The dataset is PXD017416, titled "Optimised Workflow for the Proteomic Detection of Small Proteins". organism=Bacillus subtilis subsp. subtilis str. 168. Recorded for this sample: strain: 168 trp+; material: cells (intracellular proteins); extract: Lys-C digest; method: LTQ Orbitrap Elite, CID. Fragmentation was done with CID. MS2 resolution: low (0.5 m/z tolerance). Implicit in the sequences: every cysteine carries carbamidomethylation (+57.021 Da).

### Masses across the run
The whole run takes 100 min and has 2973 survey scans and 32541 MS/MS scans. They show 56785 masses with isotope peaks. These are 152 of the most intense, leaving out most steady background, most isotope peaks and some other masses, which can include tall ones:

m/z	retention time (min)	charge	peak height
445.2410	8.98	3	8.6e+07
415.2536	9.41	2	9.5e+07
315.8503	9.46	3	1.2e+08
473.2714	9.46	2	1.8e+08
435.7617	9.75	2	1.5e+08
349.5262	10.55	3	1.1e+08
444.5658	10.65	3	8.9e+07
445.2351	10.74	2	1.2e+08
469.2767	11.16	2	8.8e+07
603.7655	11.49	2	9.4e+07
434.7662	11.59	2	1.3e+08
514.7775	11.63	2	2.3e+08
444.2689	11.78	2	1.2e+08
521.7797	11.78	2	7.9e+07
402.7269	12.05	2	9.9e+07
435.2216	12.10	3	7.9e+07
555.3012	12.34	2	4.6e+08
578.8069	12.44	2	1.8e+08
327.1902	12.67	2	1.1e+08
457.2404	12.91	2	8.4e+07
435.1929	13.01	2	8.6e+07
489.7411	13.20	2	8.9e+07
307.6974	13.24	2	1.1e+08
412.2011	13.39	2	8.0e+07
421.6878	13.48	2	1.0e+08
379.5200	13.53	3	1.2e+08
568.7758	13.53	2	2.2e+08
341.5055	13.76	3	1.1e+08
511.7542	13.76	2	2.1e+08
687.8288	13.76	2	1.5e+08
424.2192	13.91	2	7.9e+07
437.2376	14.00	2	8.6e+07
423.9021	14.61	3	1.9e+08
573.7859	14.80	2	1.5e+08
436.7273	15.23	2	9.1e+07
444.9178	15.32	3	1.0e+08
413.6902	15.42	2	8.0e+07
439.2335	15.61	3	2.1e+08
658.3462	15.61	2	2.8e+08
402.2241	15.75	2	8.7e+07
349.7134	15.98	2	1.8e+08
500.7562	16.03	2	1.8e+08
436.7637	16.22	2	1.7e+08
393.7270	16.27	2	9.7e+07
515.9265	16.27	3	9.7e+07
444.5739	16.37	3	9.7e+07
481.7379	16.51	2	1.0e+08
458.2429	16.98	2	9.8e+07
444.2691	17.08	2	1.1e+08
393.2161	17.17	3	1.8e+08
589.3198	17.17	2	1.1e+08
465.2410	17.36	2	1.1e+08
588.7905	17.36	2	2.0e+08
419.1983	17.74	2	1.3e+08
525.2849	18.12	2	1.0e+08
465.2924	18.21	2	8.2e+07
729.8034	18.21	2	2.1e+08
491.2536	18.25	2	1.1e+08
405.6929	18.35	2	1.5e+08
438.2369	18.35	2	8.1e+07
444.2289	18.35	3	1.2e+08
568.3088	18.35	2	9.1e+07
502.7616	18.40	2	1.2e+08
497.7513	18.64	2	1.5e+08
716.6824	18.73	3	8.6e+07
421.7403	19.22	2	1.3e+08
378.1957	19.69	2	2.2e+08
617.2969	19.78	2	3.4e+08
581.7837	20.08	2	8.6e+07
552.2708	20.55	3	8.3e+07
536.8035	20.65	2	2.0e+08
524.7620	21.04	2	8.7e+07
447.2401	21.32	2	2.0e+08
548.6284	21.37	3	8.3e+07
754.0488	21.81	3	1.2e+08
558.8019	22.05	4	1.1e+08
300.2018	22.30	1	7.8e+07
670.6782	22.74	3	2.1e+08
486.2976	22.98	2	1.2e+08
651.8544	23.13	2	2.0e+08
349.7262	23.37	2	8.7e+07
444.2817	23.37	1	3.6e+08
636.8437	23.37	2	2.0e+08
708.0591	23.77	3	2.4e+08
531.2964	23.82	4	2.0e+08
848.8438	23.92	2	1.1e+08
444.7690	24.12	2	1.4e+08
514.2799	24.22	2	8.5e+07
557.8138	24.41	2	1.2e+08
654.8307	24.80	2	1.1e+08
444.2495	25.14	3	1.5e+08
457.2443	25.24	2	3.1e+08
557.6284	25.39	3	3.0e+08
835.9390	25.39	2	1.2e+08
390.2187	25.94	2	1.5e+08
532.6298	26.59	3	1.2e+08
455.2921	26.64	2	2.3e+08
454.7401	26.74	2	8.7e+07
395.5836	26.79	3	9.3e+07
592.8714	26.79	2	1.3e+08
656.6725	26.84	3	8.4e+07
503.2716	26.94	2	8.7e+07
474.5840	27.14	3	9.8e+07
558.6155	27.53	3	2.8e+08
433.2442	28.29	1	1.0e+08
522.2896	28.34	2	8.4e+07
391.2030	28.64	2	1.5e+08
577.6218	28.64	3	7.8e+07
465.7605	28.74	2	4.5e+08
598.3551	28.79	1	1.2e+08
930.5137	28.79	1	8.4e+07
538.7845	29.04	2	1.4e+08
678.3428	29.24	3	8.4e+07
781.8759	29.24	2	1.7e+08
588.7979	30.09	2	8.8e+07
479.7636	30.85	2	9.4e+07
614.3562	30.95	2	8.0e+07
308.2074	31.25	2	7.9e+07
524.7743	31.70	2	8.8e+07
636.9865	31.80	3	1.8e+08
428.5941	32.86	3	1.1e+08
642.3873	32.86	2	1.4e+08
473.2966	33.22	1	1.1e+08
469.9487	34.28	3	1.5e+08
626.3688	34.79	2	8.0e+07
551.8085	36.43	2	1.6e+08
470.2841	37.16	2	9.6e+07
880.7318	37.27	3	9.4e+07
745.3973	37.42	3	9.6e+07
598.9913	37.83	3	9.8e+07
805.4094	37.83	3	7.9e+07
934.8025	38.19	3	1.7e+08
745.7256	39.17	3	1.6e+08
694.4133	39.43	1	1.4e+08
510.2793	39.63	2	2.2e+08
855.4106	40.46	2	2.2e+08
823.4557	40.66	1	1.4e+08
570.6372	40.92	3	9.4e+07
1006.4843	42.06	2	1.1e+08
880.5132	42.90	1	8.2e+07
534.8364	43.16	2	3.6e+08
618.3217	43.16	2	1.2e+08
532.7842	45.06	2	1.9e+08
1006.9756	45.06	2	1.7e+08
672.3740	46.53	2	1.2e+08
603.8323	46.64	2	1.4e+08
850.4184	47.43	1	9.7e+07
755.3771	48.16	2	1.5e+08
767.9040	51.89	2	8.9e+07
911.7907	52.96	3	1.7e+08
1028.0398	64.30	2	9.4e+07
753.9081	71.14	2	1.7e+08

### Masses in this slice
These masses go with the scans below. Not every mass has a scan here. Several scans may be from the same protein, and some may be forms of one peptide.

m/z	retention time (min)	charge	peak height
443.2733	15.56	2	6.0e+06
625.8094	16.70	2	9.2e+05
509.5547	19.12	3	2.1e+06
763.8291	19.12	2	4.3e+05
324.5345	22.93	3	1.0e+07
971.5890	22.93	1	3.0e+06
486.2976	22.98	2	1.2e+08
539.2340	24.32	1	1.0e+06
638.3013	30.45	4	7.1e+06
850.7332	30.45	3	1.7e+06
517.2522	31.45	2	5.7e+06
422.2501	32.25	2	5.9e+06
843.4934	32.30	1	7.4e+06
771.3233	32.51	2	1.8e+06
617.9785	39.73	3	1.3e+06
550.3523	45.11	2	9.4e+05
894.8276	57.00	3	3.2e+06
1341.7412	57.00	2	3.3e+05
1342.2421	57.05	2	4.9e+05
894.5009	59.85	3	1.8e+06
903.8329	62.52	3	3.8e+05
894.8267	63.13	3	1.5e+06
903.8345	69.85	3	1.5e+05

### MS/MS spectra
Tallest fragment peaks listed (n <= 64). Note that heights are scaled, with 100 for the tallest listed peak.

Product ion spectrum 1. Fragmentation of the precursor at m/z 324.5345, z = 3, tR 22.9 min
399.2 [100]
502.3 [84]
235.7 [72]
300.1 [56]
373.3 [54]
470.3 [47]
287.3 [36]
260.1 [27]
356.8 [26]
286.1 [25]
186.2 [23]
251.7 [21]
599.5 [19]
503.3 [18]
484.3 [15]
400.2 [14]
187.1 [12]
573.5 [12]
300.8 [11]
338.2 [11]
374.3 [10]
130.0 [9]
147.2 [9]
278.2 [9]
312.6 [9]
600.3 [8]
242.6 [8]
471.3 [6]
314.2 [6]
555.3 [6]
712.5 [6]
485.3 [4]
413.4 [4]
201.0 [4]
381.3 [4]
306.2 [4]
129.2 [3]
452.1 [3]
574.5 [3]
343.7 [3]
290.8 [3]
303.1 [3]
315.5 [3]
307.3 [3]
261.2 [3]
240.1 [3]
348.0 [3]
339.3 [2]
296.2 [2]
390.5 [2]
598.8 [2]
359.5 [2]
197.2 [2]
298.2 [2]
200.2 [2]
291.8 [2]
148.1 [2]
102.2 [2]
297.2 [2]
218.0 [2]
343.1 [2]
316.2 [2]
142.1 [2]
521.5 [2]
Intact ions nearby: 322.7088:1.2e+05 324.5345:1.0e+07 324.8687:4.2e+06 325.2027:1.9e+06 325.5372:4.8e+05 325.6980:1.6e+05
Ranked matches:
  REIAEILK, 99%
Peak annotations:
ion	m/z
y1-NH3+	130.0
y1+	147.2
b4++	235.7
y4++	251.7
y2+	260.1
y5-H2O++	278.2
b2+	286.1
y5++	287.3
b5++	300.1
y6++	343.7
b6++	356.8
y3+	373.3
y3+ M+1	374.3
b3-H2O+	381.3
b3+	399.2
b3+ M+1	400.2
b7++	413.4
b4+	470.3
b4+ M+1	471.3
y4-H2O+	484.3
y4+	502.3
y4+ M+1	503.3
y5-H2O+	555.3
y5+	573.5
y5+ M+1	574.5
b6+	712.5

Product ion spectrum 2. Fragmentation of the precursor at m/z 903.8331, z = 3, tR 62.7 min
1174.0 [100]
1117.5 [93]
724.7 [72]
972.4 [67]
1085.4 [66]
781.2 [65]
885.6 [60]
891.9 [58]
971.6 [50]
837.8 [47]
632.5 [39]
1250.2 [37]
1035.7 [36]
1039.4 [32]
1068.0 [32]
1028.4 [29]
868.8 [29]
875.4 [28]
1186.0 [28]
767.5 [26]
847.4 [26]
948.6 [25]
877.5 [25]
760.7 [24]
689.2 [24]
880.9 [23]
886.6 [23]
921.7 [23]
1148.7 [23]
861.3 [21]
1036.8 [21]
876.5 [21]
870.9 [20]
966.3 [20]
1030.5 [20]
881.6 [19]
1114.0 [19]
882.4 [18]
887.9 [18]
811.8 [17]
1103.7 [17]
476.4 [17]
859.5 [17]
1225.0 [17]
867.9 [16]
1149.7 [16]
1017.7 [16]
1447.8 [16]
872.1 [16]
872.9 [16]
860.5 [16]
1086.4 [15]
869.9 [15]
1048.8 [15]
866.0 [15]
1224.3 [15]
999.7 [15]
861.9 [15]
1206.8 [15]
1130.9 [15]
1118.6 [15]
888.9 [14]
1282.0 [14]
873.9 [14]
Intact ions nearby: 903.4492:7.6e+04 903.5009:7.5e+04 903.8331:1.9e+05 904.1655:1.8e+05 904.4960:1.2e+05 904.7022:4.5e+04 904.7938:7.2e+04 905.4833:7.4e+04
Ranked matches:
  [Formyl]-SNEVPRVLNGLGIAIISTSQGVLTDK, 50%
  S[Formyl]NEVPRVLNGLGIAIISTSQGVLTDK, 5%
  anything else, 45%
Same sequence; the site is what is uncertain.
Peak annotations (top candidate):
ion	m/z
y4+	476.4
y6+	632.5
b14++	724.7
y7+	760.7
y8+	847.4
b17++	881.6
y9+	948.6
y10+	1035.7
y10+ M+1	1036.8
b20++	1039.4
b21++	1068.0
b22++	1117.5
y11+	1148.7
y11+ M+1	1149.7
b23++	1174.0
b24++	1225.0

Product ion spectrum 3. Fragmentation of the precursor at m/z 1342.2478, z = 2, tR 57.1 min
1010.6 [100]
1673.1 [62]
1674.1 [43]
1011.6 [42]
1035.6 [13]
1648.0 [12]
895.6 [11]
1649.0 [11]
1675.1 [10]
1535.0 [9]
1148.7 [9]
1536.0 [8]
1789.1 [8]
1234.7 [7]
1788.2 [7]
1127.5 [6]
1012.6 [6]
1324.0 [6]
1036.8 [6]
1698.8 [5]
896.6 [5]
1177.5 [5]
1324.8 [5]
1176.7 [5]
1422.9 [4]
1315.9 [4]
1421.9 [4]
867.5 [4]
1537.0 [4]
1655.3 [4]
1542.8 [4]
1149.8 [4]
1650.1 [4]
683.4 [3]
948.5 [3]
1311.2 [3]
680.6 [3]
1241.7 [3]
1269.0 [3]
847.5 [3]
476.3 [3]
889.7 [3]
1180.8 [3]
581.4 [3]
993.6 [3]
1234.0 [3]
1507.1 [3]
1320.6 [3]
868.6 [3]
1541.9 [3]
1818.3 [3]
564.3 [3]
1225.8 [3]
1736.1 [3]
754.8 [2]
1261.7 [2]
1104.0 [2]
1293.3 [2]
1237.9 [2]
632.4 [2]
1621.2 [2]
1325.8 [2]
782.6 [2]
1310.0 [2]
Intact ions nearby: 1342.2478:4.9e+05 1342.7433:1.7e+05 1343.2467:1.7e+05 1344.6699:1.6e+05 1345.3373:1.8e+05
Ranked matches:
  SNEVPRVLN[Deamidated]GLGIAIISTSQGVLTDK with an M+1 precursor, 85%
  anything else, 15%
Peak annotations:
ion	m/z
y4+	476.3
y6+	632.4
b6+	683.4
b7+	782.6
y8+	847.5
a8+	867.5
b8+	895.6
b8+ M+1	896.6
y9+	948.5
b9-NH3+	993.6
b9+	1010.6
b9+ M+1	1011.6
y10+	1035.6
y10+ M+1	1036.8
y11+	1148.7
y11+ M+1	1149.8
b11+	1180.8
y12+	1261.7
b14+	1421.9
b14+ M+1	1422.9
b15+	1535.0
b15+ M+1	1536.0
b16+	1648.0
b16+ M+1	1649.0
y17+	1673.1
y17+ M+1	1674.1
y18+	1788.2
y18+ M+1	1789.1

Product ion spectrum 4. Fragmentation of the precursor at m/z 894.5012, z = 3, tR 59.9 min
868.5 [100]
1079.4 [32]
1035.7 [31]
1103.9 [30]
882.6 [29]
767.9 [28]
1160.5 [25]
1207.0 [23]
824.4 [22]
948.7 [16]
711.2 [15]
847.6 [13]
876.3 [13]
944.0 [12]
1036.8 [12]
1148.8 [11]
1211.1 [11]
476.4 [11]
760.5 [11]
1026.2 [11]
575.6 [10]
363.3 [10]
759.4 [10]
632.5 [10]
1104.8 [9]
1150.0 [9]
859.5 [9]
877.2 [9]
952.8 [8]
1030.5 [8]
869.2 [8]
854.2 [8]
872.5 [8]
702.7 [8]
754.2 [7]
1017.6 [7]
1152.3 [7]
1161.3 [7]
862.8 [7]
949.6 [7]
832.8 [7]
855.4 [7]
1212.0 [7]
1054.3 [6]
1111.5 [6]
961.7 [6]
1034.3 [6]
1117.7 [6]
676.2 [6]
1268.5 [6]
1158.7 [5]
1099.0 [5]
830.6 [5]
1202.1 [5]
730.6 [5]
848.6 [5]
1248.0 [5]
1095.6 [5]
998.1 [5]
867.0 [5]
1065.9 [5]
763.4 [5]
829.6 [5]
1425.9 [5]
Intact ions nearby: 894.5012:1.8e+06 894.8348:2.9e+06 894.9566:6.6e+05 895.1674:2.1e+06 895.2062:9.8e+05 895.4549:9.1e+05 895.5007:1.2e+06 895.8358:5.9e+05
Ranked matches:
  SNEVPRVLNGLGIAIISTSQGVLTDK, 90%
Peak annotations:
ion	m/z
y3+	363.3
y4+	476.4
y5+	575.6
y6+	632.5
b14++	711.2
y7+	760.5
b15++	767.9
b16++	824.4
y8-H2O+	829.6
y8-NH3+	830.6
y8+	847.6
y8+ M+1	848.6
y9+	948.7
y9+ M+1	949.6
b19-H2O++	952.8
b19++	961.7
y10+	1035.7
y10+ M+1	1036.8
b21++	1054.3
b22++	1103.9
y11+	1148.8
b23++	1160.5
b24++	1211.1
b25++	1268.5

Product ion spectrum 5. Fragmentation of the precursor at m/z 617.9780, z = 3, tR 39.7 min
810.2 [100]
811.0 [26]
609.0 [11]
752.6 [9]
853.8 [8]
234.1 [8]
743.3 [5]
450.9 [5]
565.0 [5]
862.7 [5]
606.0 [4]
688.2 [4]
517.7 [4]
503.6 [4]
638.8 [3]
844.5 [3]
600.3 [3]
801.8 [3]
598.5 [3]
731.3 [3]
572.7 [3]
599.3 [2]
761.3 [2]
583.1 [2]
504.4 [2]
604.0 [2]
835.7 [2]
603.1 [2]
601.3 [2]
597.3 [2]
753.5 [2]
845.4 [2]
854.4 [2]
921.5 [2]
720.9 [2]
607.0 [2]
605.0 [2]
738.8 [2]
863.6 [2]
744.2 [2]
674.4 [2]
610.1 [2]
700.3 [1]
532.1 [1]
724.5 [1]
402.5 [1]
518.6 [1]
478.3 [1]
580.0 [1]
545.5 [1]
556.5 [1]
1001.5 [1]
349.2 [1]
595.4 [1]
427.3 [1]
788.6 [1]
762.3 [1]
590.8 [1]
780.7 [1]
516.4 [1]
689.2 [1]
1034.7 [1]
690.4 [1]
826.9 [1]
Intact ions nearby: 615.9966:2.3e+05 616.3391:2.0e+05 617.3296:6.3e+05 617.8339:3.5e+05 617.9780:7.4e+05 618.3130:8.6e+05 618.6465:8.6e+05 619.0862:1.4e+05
Ranked matches:
  [Delta:H(2)C(2)]-REGFIRDVEFVEDSK, 70%
  anything else, 30%
Peak annotations:
ion	m/z
y2+	234.1
b7++	450.9
b9++	565.0
b11++	688.2
b12++	752.6
b13++	810.2
y14++	835.7
b14-H2O++	844.5
b14++	853.8

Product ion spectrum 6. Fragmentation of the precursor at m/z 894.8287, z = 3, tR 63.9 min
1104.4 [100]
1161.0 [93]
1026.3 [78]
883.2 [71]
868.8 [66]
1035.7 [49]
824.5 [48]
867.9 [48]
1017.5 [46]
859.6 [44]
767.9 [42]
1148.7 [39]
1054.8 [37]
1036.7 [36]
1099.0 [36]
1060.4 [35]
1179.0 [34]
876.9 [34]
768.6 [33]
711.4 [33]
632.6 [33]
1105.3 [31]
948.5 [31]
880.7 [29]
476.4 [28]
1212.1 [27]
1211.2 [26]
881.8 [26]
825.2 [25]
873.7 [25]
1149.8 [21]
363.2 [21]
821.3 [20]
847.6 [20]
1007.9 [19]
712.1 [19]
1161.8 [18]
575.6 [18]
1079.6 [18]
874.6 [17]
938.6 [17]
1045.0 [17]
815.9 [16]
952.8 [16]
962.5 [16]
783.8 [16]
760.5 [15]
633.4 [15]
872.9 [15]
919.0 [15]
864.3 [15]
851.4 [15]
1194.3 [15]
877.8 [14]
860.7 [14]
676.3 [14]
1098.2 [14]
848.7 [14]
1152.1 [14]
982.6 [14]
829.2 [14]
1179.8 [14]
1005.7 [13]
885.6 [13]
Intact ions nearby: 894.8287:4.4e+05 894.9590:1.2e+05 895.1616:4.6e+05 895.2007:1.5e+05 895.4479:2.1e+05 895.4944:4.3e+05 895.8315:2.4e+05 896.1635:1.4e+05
Against scan 4, this peptide measures about 0.98 Da heavier. Recurring here: scan 4's y4+, y5+, y6+, y7+, y8+, y9+, y10+ and y11+.
Ranked matches:
  SNEVPRVLN[Deamidated]GLGIAIISTSQGVLTDK, 60%
  SN[Deamidated]EVPRVLNGLGIAIISTSQGVLTDK, 20%
  anything else, 20%
Same sequence; the site is what is uncertain.
Peak annotations (top candidate):
ion	m/z
y3+	363.2
y4+	476.4
y5+	575.6
y6+	632.6
y6+ M+1	633.4
b13++	676.3
b14++	711.4
y7+	760.5
b15++	767.9
b16++	824.5
y8+	847.6
b17++	867.9
y9+	948.5
b19++	962.5
b20++	1026.3
y10+	1035.7
y10+ M+1	1036.7
b21++	1054.8
b22++	1104.4
y11+	1148.7
y11+ M+1	1149.8
b23++	1161.0
b24++	1211.2

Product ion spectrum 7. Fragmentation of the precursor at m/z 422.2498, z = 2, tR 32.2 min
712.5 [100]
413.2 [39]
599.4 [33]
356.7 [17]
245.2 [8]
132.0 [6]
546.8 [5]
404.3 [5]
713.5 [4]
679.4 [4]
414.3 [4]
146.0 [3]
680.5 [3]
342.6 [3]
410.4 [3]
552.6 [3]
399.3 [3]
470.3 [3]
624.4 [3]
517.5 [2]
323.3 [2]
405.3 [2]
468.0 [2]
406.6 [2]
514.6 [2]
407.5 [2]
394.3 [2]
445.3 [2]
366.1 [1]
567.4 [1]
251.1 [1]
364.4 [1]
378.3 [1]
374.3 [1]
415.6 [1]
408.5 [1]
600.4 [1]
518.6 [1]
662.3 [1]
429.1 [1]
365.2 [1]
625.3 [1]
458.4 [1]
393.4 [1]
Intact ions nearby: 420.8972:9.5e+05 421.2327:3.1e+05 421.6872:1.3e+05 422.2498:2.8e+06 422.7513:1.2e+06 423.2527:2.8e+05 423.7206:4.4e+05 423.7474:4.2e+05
Relative to scan 1, this peptide measures about 128.10 Da lighter. Recurring here: scan 1's b3+, b4+, b6+ and b6++. Shifted by that mass: scan 1's y2+ to 132.0 (y1+ here), y3+ to 245.2 (y2+ here).
Ranked matches:
  REIAEIL, 95%
Peak annotations:
ion	m/z
y1+	132.0
y2+	245.2
b6++	356.7
b3+	399.3
parent-H2O++	413.2
b4+	470.3
b5+	599.4
b5+ M+1	600.4
b6+	712.5
b6+ M+1	713.5

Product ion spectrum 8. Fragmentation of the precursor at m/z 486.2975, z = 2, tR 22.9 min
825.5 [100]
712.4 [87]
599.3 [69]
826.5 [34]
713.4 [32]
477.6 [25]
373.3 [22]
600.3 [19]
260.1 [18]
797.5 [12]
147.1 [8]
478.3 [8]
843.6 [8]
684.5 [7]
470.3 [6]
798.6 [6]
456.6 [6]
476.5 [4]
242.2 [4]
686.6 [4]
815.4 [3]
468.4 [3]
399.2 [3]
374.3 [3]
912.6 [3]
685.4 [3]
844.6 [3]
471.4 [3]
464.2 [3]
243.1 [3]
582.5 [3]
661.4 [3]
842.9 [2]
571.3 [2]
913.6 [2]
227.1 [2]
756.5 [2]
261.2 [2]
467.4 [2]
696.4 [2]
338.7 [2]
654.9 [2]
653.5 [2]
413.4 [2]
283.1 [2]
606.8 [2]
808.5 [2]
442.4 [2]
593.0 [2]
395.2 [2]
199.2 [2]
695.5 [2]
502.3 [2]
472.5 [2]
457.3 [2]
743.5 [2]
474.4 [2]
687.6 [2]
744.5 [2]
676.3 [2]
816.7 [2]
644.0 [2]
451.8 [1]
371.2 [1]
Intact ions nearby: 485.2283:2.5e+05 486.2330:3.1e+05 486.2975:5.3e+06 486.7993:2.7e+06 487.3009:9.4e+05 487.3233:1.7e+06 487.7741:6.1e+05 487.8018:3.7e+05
The same neutral mass as scan 1, in a different charge state and at about the same time. The peaks in common include scan 1's b3+, b4+, b6+, y1+, y2+ and y3+.
Ranked matches:
  REIAEILK, 99%
Peak annotations:
ion	m/z
y1+	147.1
y2-H2O+	242.2
y2+	260.1
y3+	373.3
y3+ M+1	374.3
b3+	399.2
b4+	470.3
b4+ M+1	471.4
parent-H2O++	477.6
a5+	571.3
b5+	599.3
b5+ M+1	600.3
y6+	686.6
y6+ M+1	687.6
b6+	712.4
b6+ M+1	713.4
y7-H2O+ or a7+	797.5
y7+	815.4
b7+	825.5
b7+ M+1	826.5

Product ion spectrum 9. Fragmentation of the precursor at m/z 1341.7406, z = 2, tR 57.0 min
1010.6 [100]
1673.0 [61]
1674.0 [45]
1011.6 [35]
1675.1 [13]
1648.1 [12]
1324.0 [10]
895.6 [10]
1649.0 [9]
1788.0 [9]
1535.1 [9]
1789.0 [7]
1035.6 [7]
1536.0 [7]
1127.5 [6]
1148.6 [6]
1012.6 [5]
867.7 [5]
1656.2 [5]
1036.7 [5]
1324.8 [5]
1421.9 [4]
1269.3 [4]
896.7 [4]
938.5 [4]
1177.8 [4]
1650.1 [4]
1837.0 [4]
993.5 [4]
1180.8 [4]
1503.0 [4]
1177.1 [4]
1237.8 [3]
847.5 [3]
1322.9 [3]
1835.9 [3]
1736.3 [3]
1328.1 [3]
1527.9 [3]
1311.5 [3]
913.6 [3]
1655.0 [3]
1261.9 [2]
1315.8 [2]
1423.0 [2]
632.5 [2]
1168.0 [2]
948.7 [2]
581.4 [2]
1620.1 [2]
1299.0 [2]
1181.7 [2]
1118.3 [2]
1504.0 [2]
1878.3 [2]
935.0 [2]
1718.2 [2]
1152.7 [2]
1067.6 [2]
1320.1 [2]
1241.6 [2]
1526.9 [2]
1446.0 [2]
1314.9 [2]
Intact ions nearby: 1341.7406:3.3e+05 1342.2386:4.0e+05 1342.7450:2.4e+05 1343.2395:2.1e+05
Compared with scan 4, this peptide measures about 0.98 Da heavier. Recurring here: scan 4's y6+, y8+, y9+, y10+ and y11+.
Ranked matches:
  SNEVPRVLN[Deamidated]GLGIAIISTSQGVLTDK, 99%
Peak annotations:
ion	m/z
y6+	632.5
y8+	847.5
a8+	867.7
b8+	895.6
b8+ M+1	896.7
y9+	948.7
b9+	1010.6
b9+ M+1	1011.6
y10+	1035.6
y10+ M+1	1036.7
b10+	1067.6
y11+	1148.6
a11+	1152.7
b11+	1180.8
b11+ M+1	1181.7
b12+	1237.8
y12+	1261.9
y13-H2O+	1314.9
y13-NH3+	1315.8
b14+	1421.9
b14+ M+1	1423.0
y14+	1446.0
y15+	1503.0
y15+ M+1	1504.0
b15+	1535.1
b15+ M+1	1536.0
a16+	1620.1
b16+	1648.1
b16+ M+1	1649.0
y17-H2O+	1655.0
y17+	1673.0
y17+ M+1	1674.0
y18+	1788.0
y18+ M+1	1789.0

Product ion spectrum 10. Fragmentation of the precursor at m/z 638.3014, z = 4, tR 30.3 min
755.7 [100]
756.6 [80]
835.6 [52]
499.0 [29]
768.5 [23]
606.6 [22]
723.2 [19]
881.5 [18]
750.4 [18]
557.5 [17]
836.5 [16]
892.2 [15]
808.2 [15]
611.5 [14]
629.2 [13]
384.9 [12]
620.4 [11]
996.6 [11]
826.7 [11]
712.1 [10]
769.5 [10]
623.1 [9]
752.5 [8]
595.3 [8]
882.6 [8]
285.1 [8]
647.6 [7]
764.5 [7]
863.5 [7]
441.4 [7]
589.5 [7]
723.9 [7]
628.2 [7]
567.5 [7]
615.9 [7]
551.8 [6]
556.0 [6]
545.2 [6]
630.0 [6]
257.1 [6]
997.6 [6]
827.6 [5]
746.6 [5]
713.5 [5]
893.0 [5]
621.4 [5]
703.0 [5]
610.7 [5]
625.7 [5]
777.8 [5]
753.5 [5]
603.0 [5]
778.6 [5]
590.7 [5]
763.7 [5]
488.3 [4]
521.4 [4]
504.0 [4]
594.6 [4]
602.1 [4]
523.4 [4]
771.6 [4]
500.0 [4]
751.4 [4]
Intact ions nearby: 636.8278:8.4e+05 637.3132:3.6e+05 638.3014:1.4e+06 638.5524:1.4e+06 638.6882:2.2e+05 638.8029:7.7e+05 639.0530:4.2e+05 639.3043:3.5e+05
Ranked matches:
  [Delta:H(2)C(2)]-EEVRVEICSECHPFYTGRQK, 70%
  anything else, 30%
Peak annotations:
ion	m/z
b2+	285.1
b6++	384.9
y4+	488.3
y8++	499.0
y13+++	557.5
y5+	589.5
y14+++	595.3
a5+	611.5
b10-H2O++	620.4
b10++	629.2
y10++	647.6
y11++	712.1
y17+++	723.2
b6-H2O+ or y18-H2O+++	750.4
y6+	752.5
y6+ M+1	753.5
y12++	755.7
b6+	768.5
b6+ M+1	769.5
b13++ or y13-H2O++	826.7
y13++	835.6
b7-H2O+	863.5
b7+	881.5
y14++	892.2
y8+	996.6
y8+ M+1	997.6

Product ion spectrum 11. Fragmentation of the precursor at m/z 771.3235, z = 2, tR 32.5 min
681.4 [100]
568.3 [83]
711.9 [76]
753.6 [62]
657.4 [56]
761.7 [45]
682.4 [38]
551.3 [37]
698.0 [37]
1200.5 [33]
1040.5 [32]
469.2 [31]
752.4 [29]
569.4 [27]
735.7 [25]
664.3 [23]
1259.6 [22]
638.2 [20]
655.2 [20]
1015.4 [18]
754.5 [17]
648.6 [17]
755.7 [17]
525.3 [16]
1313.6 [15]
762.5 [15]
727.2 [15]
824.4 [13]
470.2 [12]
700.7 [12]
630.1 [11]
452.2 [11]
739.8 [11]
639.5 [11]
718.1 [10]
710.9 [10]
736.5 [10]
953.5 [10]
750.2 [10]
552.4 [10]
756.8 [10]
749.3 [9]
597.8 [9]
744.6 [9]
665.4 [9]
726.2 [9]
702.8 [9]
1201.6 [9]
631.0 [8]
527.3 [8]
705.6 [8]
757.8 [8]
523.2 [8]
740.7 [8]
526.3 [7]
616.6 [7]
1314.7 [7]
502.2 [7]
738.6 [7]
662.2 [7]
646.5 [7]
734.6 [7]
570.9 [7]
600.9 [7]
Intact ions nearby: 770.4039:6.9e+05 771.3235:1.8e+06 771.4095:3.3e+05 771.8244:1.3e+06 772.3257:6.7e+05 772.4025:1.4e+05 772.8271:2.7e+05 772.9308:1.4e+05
Ranked matches:
  VEICSECHPFYT, 99%
Peak annotations:
ion	m/z
b4+	502.2
y4+	527.3
y9++	600.9
y5-H2O+	646.5
y10++	657.4
y5+	664.3
y5+ M+1	665.4
b11++	711.9
y6+	824.4
y7+	953.5
b8+	1015.4
y8+	1040.5
y9+	1200.5
y9+ M+1	1201.6
b10+	1259.6
y10+	1313.6
y10+ M+1	1314.7

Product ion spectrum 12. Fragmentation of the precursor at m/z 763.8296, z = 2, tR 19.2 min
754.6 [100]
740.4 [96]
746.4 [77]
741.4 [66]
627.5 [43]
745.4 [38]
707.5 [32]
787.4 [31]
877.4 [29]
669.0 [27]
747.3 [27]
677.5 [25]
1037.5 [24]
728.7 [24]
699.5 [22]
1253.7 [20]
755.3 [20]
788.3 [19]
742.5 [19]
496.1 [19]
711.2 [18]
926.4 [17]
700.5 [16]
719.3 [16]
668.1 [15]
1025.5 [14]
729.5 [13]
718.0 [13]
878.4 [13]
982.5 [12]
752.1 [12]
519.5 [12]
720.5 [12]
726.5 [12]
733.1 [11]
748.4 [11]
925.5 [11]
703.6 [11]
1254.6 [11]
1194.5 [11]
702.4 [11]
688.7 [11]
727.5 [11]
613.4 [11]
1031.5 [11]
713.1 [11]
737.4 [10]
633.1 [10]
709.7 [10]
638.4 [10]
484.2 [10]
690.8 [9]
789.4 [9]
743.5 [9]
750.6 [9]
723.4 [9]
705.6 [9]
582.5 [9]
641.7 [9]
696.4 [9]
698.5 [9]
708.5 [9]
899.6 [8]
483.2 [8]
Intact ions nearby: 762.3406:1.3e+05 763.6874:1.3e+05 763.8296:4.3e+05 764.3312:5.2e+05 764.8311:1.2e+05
Ranked matches:
  ICSECHPFYTGR, 99%
Peak annotations:
ion	m/z
y4+	496.1
y8++	519.5
y10++	627.5
y11++	707.5
y6+	740.4
parent-H2O++	754.6
b6+	787.4
b6+ M+1	788.3
y7+	877.4
y7+ M+1	878.4
b8+	1031.5
y8+	1037.5
b9+	1194.5
y10+	1253.7
y10+ M+1	1254.6

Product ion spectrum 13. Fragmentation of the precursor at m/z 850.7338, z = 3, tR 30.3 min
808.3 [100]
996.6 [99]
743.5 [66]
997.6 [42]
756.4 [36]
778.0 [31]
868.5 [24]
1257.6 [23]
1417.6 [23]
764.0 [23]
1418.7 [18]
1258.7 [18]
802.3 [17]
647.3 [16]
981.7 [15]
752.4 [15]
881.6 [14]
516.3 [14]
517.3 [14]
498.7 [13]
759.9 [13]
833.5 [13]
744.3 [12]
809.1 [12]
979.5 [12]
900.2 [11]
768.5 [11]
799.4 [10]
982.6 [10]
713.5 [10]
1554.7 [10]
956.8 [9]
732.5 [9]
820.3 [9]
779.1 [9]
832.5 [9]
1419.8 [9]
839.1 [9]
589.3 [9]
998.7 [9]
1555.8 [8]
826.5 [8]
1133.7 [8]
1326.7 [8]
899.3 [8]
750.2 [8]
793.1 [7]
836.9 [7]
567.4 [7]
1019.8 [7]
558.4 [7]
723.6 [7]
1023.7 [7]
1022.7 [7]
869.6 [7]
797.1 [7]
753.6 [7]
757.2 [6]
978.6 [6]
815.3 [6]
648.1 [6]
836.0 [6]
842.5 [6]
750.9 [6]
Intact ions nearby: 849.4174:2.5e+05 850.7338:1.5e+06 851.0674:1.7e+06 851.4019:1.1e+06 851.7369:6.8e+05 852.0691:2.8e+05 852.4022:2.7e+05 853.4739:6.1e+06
Ranked matches:
  [Delta:H(2)C(2)]-EEVRVEICSECHPFYTGRQK, 35%
  anything else, 65%
Peak annotations:
ion	m/z
y9++	567.4
y5+	589.3
y10++	647.3
y6+	752.4
y6+ M+1	753.6
y18+++	756.4
b6+	768.5
b12++	778.0
y19+++	799.4
b19+++	802.3
b13++ or y13-H2O++	826.5
b7+	881.6
b14++	900.2
y15++	956.8
y8-H2O+	978.6
y8-NH3+	979.5
b15++	981.7
y8+	996.6
y8+ M+1	997.6
y9+	1133.7
b10+	1257.6
b10+ M+1	1258.7
b11+	1417.6
b11+ M+1	1418.7
b12+	1554.7
b12+ M+1	1555.8

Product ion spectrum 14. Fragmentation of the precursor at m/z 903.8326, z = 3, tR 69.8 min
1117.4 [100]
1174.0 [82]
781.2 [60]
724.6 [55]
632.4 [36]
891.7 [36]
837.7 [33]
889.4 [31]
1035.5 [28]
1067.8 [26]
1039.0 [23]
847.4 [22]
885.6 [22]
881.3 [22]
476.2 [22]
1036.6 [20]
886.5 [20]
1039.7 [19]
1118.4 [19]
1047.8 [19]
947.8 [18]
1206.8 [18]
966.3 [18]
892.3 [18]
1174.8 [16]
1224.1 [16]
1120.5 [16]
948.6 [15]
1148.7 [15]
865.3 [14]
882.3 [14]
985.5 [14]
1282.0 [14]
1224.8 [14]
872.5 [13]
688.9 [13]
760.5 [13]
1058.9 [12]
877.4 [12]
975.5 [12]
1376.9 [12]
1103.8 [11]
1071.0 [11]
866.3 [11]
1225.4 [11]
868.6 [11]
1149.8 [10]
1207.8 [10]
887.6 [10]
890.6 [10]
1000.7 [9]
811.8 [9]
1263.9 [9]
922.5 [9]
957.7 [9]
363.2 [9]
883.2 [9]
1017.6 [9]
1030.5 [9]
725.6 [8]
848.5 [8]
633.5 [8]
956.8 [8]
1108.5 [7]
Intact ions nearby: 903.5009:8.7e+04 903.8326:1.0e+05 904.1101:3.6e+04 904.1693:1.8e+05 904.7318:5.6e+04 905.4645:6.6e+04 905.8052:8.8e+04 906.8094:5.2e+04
Relative to scan 4, the neutral mass is about 27.99 Da heavier. The peaks in common include that scan's y3+, y4+, y6+, y7+, y8+, y10+ and y11+. Shifted by that mass, divided by the ion's charge: that scan's b19++ to 975.5, b23++ to 1174.0, b24++ to 1224.8, b25++ to 1282.0.
Ranked matches:
  [Formyl]-SNEVPRVLNGLGIAIISTSQGVLTDK, 60%
  S[Formyl]NEVPRVLNGLGIAIISTSQGVLTDK, 5%
  anything else, 35%
Same sequence; the site is what is uncertain.
Peak annotations (top candidate):
ion	m/z
y3+	363.2
y4+	476.2
y6+	632.4
y6+ M+1	633.5
b14++	724.6
y7+	760.5
b15++	781.2
y8+	847.4
y8+ M+1	848.5
b17-H2O++	872.5
b19++	975.5
y10-H2O+	1017.6
y10+	1035.5
y10+ M+1	1036.6
b20++	1039.7
b22-H2O++	1108.5
b22++	1117.4
y11+	1148.7
y11+ M+1	1149.8
b23++	1174.0
b24++	1224.8
b25++	1282.0

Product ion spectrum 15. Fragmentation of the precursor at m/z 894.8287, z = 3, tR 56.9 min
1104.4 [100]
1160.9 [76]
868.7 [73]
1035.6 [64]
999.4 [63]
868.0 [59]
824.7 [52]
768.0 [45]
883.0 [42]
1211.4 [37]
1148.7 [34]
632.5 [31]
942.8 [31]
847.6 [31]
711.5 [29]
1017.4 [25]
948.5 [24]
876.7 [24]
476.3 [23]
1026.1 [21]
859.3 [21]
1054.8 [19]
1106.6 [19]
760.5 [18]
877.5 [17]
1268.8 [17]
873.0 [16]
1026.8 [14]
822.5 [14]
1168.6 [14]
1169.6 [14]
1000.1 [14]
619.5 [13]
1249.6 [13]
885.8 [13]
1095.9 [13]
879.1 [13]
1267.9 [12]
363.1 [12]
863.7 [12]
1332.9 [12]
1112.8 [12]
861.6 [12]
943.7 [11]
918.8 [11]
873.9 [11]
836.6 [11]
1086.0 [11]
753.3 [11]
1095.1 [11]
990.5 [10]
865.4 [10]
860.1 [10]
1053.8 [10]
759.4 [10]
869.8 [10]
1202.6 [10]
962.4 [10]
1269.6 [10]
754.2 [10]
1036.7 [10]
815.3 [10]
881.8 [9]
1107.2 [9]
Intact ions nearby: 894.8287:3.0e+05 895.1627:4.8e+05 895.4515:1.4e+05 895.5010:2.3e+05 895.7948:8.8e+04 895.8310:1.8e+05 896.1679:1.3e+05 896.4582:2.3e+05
The same neutral mass as scan 9, at another charge and at about the same time. Shared peaks include that scan's y6+, y8+, y9+, y10+ and y11+.
Ranked matches:
  SNEVPRVLN[Deamidated]GLGIAIISTSQGVLTDK, 60%
  SN[Deamidated]EVPRVLNGLGIAIISTSQGVLTDK, 25%
  anything else, 15%
Same sequence; the site is what is uncertain.
Peak annotations (top candidate):
ion	m/z
y3+	363.1
y4+	476.3
b12++	619.5
y6+	632.5
b14++	711.5
y7+	760.5
b15++	768.0
b16++	824.7
y8+	847.6
b17++	868.0
b18++	918.8
y9+	948.5
b19++	962.4
b20++	1026.1
y10+	1035.6
y10+ M+1	1036.7
b21++	1054.8
b22++	1104.4
y11+	1148.7
b23++	1160.9
b24++	1211.4
b25++	1268.8
y13+	1332.9

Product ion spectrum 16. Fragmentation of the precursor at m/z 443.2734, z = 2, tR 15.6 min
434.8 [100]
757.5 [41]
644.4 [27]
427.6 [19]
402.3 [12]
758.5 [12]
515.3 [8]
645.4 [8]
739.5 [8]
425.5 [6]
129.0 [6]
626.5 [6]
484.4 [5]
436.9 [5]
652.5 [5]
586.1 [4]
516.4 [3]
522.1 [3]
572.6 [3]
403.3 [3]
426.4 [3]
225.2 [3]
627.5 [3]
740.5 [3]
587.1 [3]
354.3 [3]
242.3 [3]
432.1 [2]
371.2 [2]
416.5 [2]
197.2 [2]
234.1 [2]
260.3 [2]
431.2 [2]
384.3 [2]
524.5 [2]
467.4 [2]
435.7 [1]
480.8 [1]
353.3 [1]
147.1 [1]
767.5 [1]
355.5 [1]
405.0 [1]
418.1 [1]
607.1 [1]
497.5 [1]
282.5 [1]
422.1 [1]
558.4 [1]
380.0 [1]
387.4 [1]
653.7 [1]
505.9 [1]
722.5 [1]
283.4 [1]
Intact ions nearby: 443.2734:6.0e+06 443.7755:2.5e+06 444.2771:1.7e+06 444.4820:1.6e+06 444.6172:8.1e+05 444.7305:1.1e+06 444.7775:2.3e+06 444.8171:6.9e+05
Ranked matches:
  KLEIPASK, 99%
Peak annotations:
ion	m/z
b2-NH3+	225.2
b2+	242.3
b3-NH3+	354.3
b3+	371.2
y4+	402.3
y4+ M+1	403.3
b4+	484.4
y5+	515.3
y5+ M+1	516.4
y6-H2O+	626.5
y6-H2O+ M+1	627.5
y6+	644.4
y6+ M+1	645.4
b6+	652.5
b6+ M+1	653.7
y7+	757.5
y7+ M+1	758.5

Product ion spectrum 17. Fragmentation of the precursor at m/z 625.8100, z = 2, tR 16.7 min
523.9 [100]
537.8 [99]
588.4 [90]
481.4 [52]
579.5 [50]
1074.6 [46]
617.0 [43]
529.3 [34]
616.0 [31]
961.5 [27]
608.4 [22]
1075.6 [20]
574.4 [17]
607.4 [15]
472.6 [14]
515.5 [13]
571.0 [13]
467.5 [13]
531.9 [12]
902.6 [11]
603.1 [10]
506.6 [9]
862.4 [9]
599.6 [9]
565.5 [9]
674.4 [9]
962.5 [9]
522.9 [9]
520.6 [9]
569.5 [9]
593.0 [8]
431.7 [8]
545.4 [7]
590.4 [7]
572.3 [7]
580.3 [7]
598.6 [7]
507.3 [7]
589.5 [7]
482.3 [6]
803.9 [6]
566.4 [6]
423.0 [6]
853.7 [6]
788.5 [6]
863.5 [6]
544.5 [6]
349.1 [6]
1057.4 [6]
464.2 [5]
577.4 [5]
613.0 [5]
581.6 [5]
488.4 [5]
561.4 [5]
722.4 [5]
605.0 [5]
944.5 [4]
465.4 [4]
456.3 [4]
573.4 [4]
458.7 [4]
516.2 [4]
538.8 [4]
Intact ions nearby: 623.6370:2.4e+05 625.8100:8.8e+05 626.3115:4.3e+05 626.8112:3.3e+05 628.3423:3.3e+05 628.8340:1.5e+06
Ranked matches:
  YGQNNERVITG, 99%
Peak annotations:
ion	m/z
b3+	349.1
b7++	431.7
b8++	481.4
b9++	537.8
y10++	544.5
y5+	545.4
b5+	577.4
b10++	588.4
parent-H2O++	617.0
y6+	674.4
y7+	788.5
b7+	862.4
b7+ M+1	863.5
y8+	902.6
b8-NH3+	944.5
b8+	961.5
b8+ M+1	962.5
b9-NH3+	1057.4
b9+	1074.6
b9+ M+1	1075.6

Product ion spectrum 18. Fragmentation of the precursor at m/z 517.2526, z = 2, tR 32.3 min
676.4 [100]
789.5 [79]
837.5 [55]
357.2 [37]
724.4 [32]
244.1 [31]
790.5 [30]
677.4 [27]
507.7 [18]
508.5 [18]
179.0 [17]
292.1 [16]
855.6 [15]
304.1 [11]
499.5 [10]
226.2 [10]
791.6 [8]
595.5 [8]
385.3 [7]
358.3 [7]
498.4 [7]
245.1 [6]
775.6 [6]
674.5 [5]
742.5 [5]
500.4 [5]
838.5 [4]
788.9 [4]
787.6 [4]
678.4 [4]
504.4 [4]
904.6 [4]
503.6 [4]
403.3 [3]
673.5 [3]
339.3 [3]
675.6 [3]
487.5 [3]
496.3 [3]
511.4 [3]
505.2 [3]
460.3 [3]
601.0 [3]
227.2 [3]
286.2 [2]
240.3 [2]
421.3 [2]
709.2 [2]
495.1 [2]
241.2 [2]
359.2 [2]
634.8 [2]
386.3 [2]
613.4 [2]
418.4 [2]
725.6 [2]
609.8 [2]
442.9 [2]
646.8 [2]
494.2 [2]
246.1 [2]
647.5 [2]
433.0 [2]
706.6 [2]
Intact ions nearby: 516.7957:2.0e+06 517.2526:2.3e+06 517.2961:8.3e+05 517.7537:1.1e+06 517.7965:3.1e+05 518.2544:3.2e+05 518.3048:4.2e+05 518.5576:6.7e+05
Ranked matches:
  EEVRVEIC, 99%
Peak annotations:
ion	m/z
y1+	179.0
y2+	292.1
b3+	358.3
b3+ M+1	359.2
y3-H2O+	403.3
y3+	421.3
b4-H2O+	496.3
b5+	613.4
y5+	676.4
y5+ M+1	677.4
b6-H2O+	724.4
b6-H2O+ M+1	725.6
b6+	742.5
y6+	775.6
b7-H2O+	837.5
b7+	855.6
y7+	904.6

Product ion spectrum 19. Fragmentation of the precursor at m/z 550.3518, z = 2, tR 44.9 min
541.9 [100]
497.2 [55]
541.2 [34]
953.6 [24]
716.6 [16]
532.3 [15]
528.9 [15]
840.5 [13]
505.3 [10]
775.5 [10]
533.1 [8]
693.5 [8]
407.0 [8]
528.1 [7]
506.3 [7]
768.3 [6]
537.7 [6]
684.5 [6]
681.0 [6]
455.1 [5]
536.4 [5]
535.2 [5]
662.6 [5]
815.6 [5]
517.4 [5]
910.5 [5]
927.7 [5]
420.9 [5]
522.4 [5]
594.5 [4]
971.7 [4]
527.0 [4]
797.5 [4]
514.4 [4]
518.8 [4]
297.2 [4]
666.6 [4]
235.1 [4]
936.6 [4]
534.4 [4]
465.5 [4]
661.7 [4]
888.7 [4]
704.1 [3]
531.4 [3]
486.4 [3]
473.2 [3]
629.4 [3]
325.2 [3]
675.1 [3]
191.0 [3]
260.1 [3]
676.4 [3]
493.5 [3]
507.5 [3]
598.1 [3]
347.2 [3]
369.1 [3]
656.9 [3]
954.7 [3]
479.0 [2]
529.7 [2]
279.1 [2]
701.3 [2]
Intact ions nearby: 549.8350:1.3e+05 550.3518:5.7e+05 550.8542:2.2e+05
Ranked matches:
  [Delta:H(2)C(2)]-QGIIRVFLK, 75%
  anything else, 25%
Peak annotations:
ion	m/z
a3+	297.2
b3+	325.2
parent-H2O++	541.2
b5+	594.5
b6-NH3+	676.4
b6+	693.5
y6+	775.5
b7+	840.5
y7+	888.7
y8-H2O+	927.7
b8-NH3+	936.6
b8+	953.6
b8+ M+1	954.7

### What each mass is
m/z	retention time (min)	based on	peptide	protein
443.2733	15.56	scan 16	KLEIPASK	rpsH
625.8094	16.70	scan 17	YGQNNERVITG	rpsH
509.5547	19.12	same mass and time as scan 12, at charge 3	ICSECHPFYTGR	rpmE
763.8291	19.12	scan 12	ICSECHPFYTGR	rpmE
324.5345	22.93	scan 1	REIAEILK	rpsH
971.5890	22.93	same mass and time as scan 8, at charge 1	REIAEILK	rpsH
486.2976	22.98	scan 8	REIAEILK	rpsH
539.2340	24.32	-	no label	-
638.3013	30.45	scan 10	[Delta:H(2)C(2)]-EEVRVEICSECHPFYTGRQK (uncertain)	rpmE, if the peptide is right
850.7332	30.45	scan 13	[Delta:H(2)C(2)]-EEVRVEICSECHPFYTGRQK (only a guess)	rpmE, if the peptide is right
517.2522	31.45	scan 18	EEVRVEIC	rpmE
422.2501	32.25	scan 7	REIAEIL	rpsH
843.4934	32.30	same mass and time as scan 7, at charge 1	REIAEIL	rpsH
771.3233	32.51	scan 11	VEICSECHPFYT	rpmE
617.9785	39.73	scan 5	[Delta:H(2)C(2)]-REGFIRDVEFVEDSK (uncertain)	rpsH, if the peptide is right
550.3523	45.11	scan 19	[Delta:H(2)C(2)]-QGIIRVFLK (uncertain)	rpsH, if the peptide is right
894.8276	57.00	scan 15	SNEVPRVLN[Deamidated]GLGIAIISTSQGVLTDK (site uncertain)	rpsH
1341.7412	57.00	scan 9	SNEVPRVLN[Deamidated]GLGIAIISTSQGVLTDK	rpsH
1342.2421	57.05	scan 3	SNEVPRVLN[Deamidated]GLGIAIISTSQGVLTDK with an M+1 precursor	rpsH
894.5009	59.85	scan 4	SNEVPRVLNGLGIAIISTSQGVLTDK	rpsH
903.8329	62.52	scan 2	[Formyl]-SNEVPRVLNGLGIAIISTSQGVLTDK (only a guess)	rpsH, if the peptide is right
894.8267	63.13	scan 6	SNEVPRVLN[Deamidated]GLGIAIISTSQGVLTDK (site uncertain)	rpsH
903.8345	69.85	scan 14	[Formyl]-SNEVPRVLNGLGIAIISTSQGVLTDK (uncertain)	rpsH, if the peptide is right

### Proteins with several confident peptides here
- Scans 1, 3, 4, 6, 7, 8, 9, 15, 16 and 17: 5 peptides of Small ribosomal subunit protein uS8 (rpsH, P12879). These scans cover residues 24-31, 34-41, 66-76 and 91-116 of its 132 residues. Scans 2, 5, 14 and 19 may belong here too.
- Scans 11, 12 and 18: 3 peptides of Large ribosomal subunit protein bL31 (rpmE, Q03223). These scans cover residues 29-46 of its 66 residues. Scans 10 and 13 may belong here too.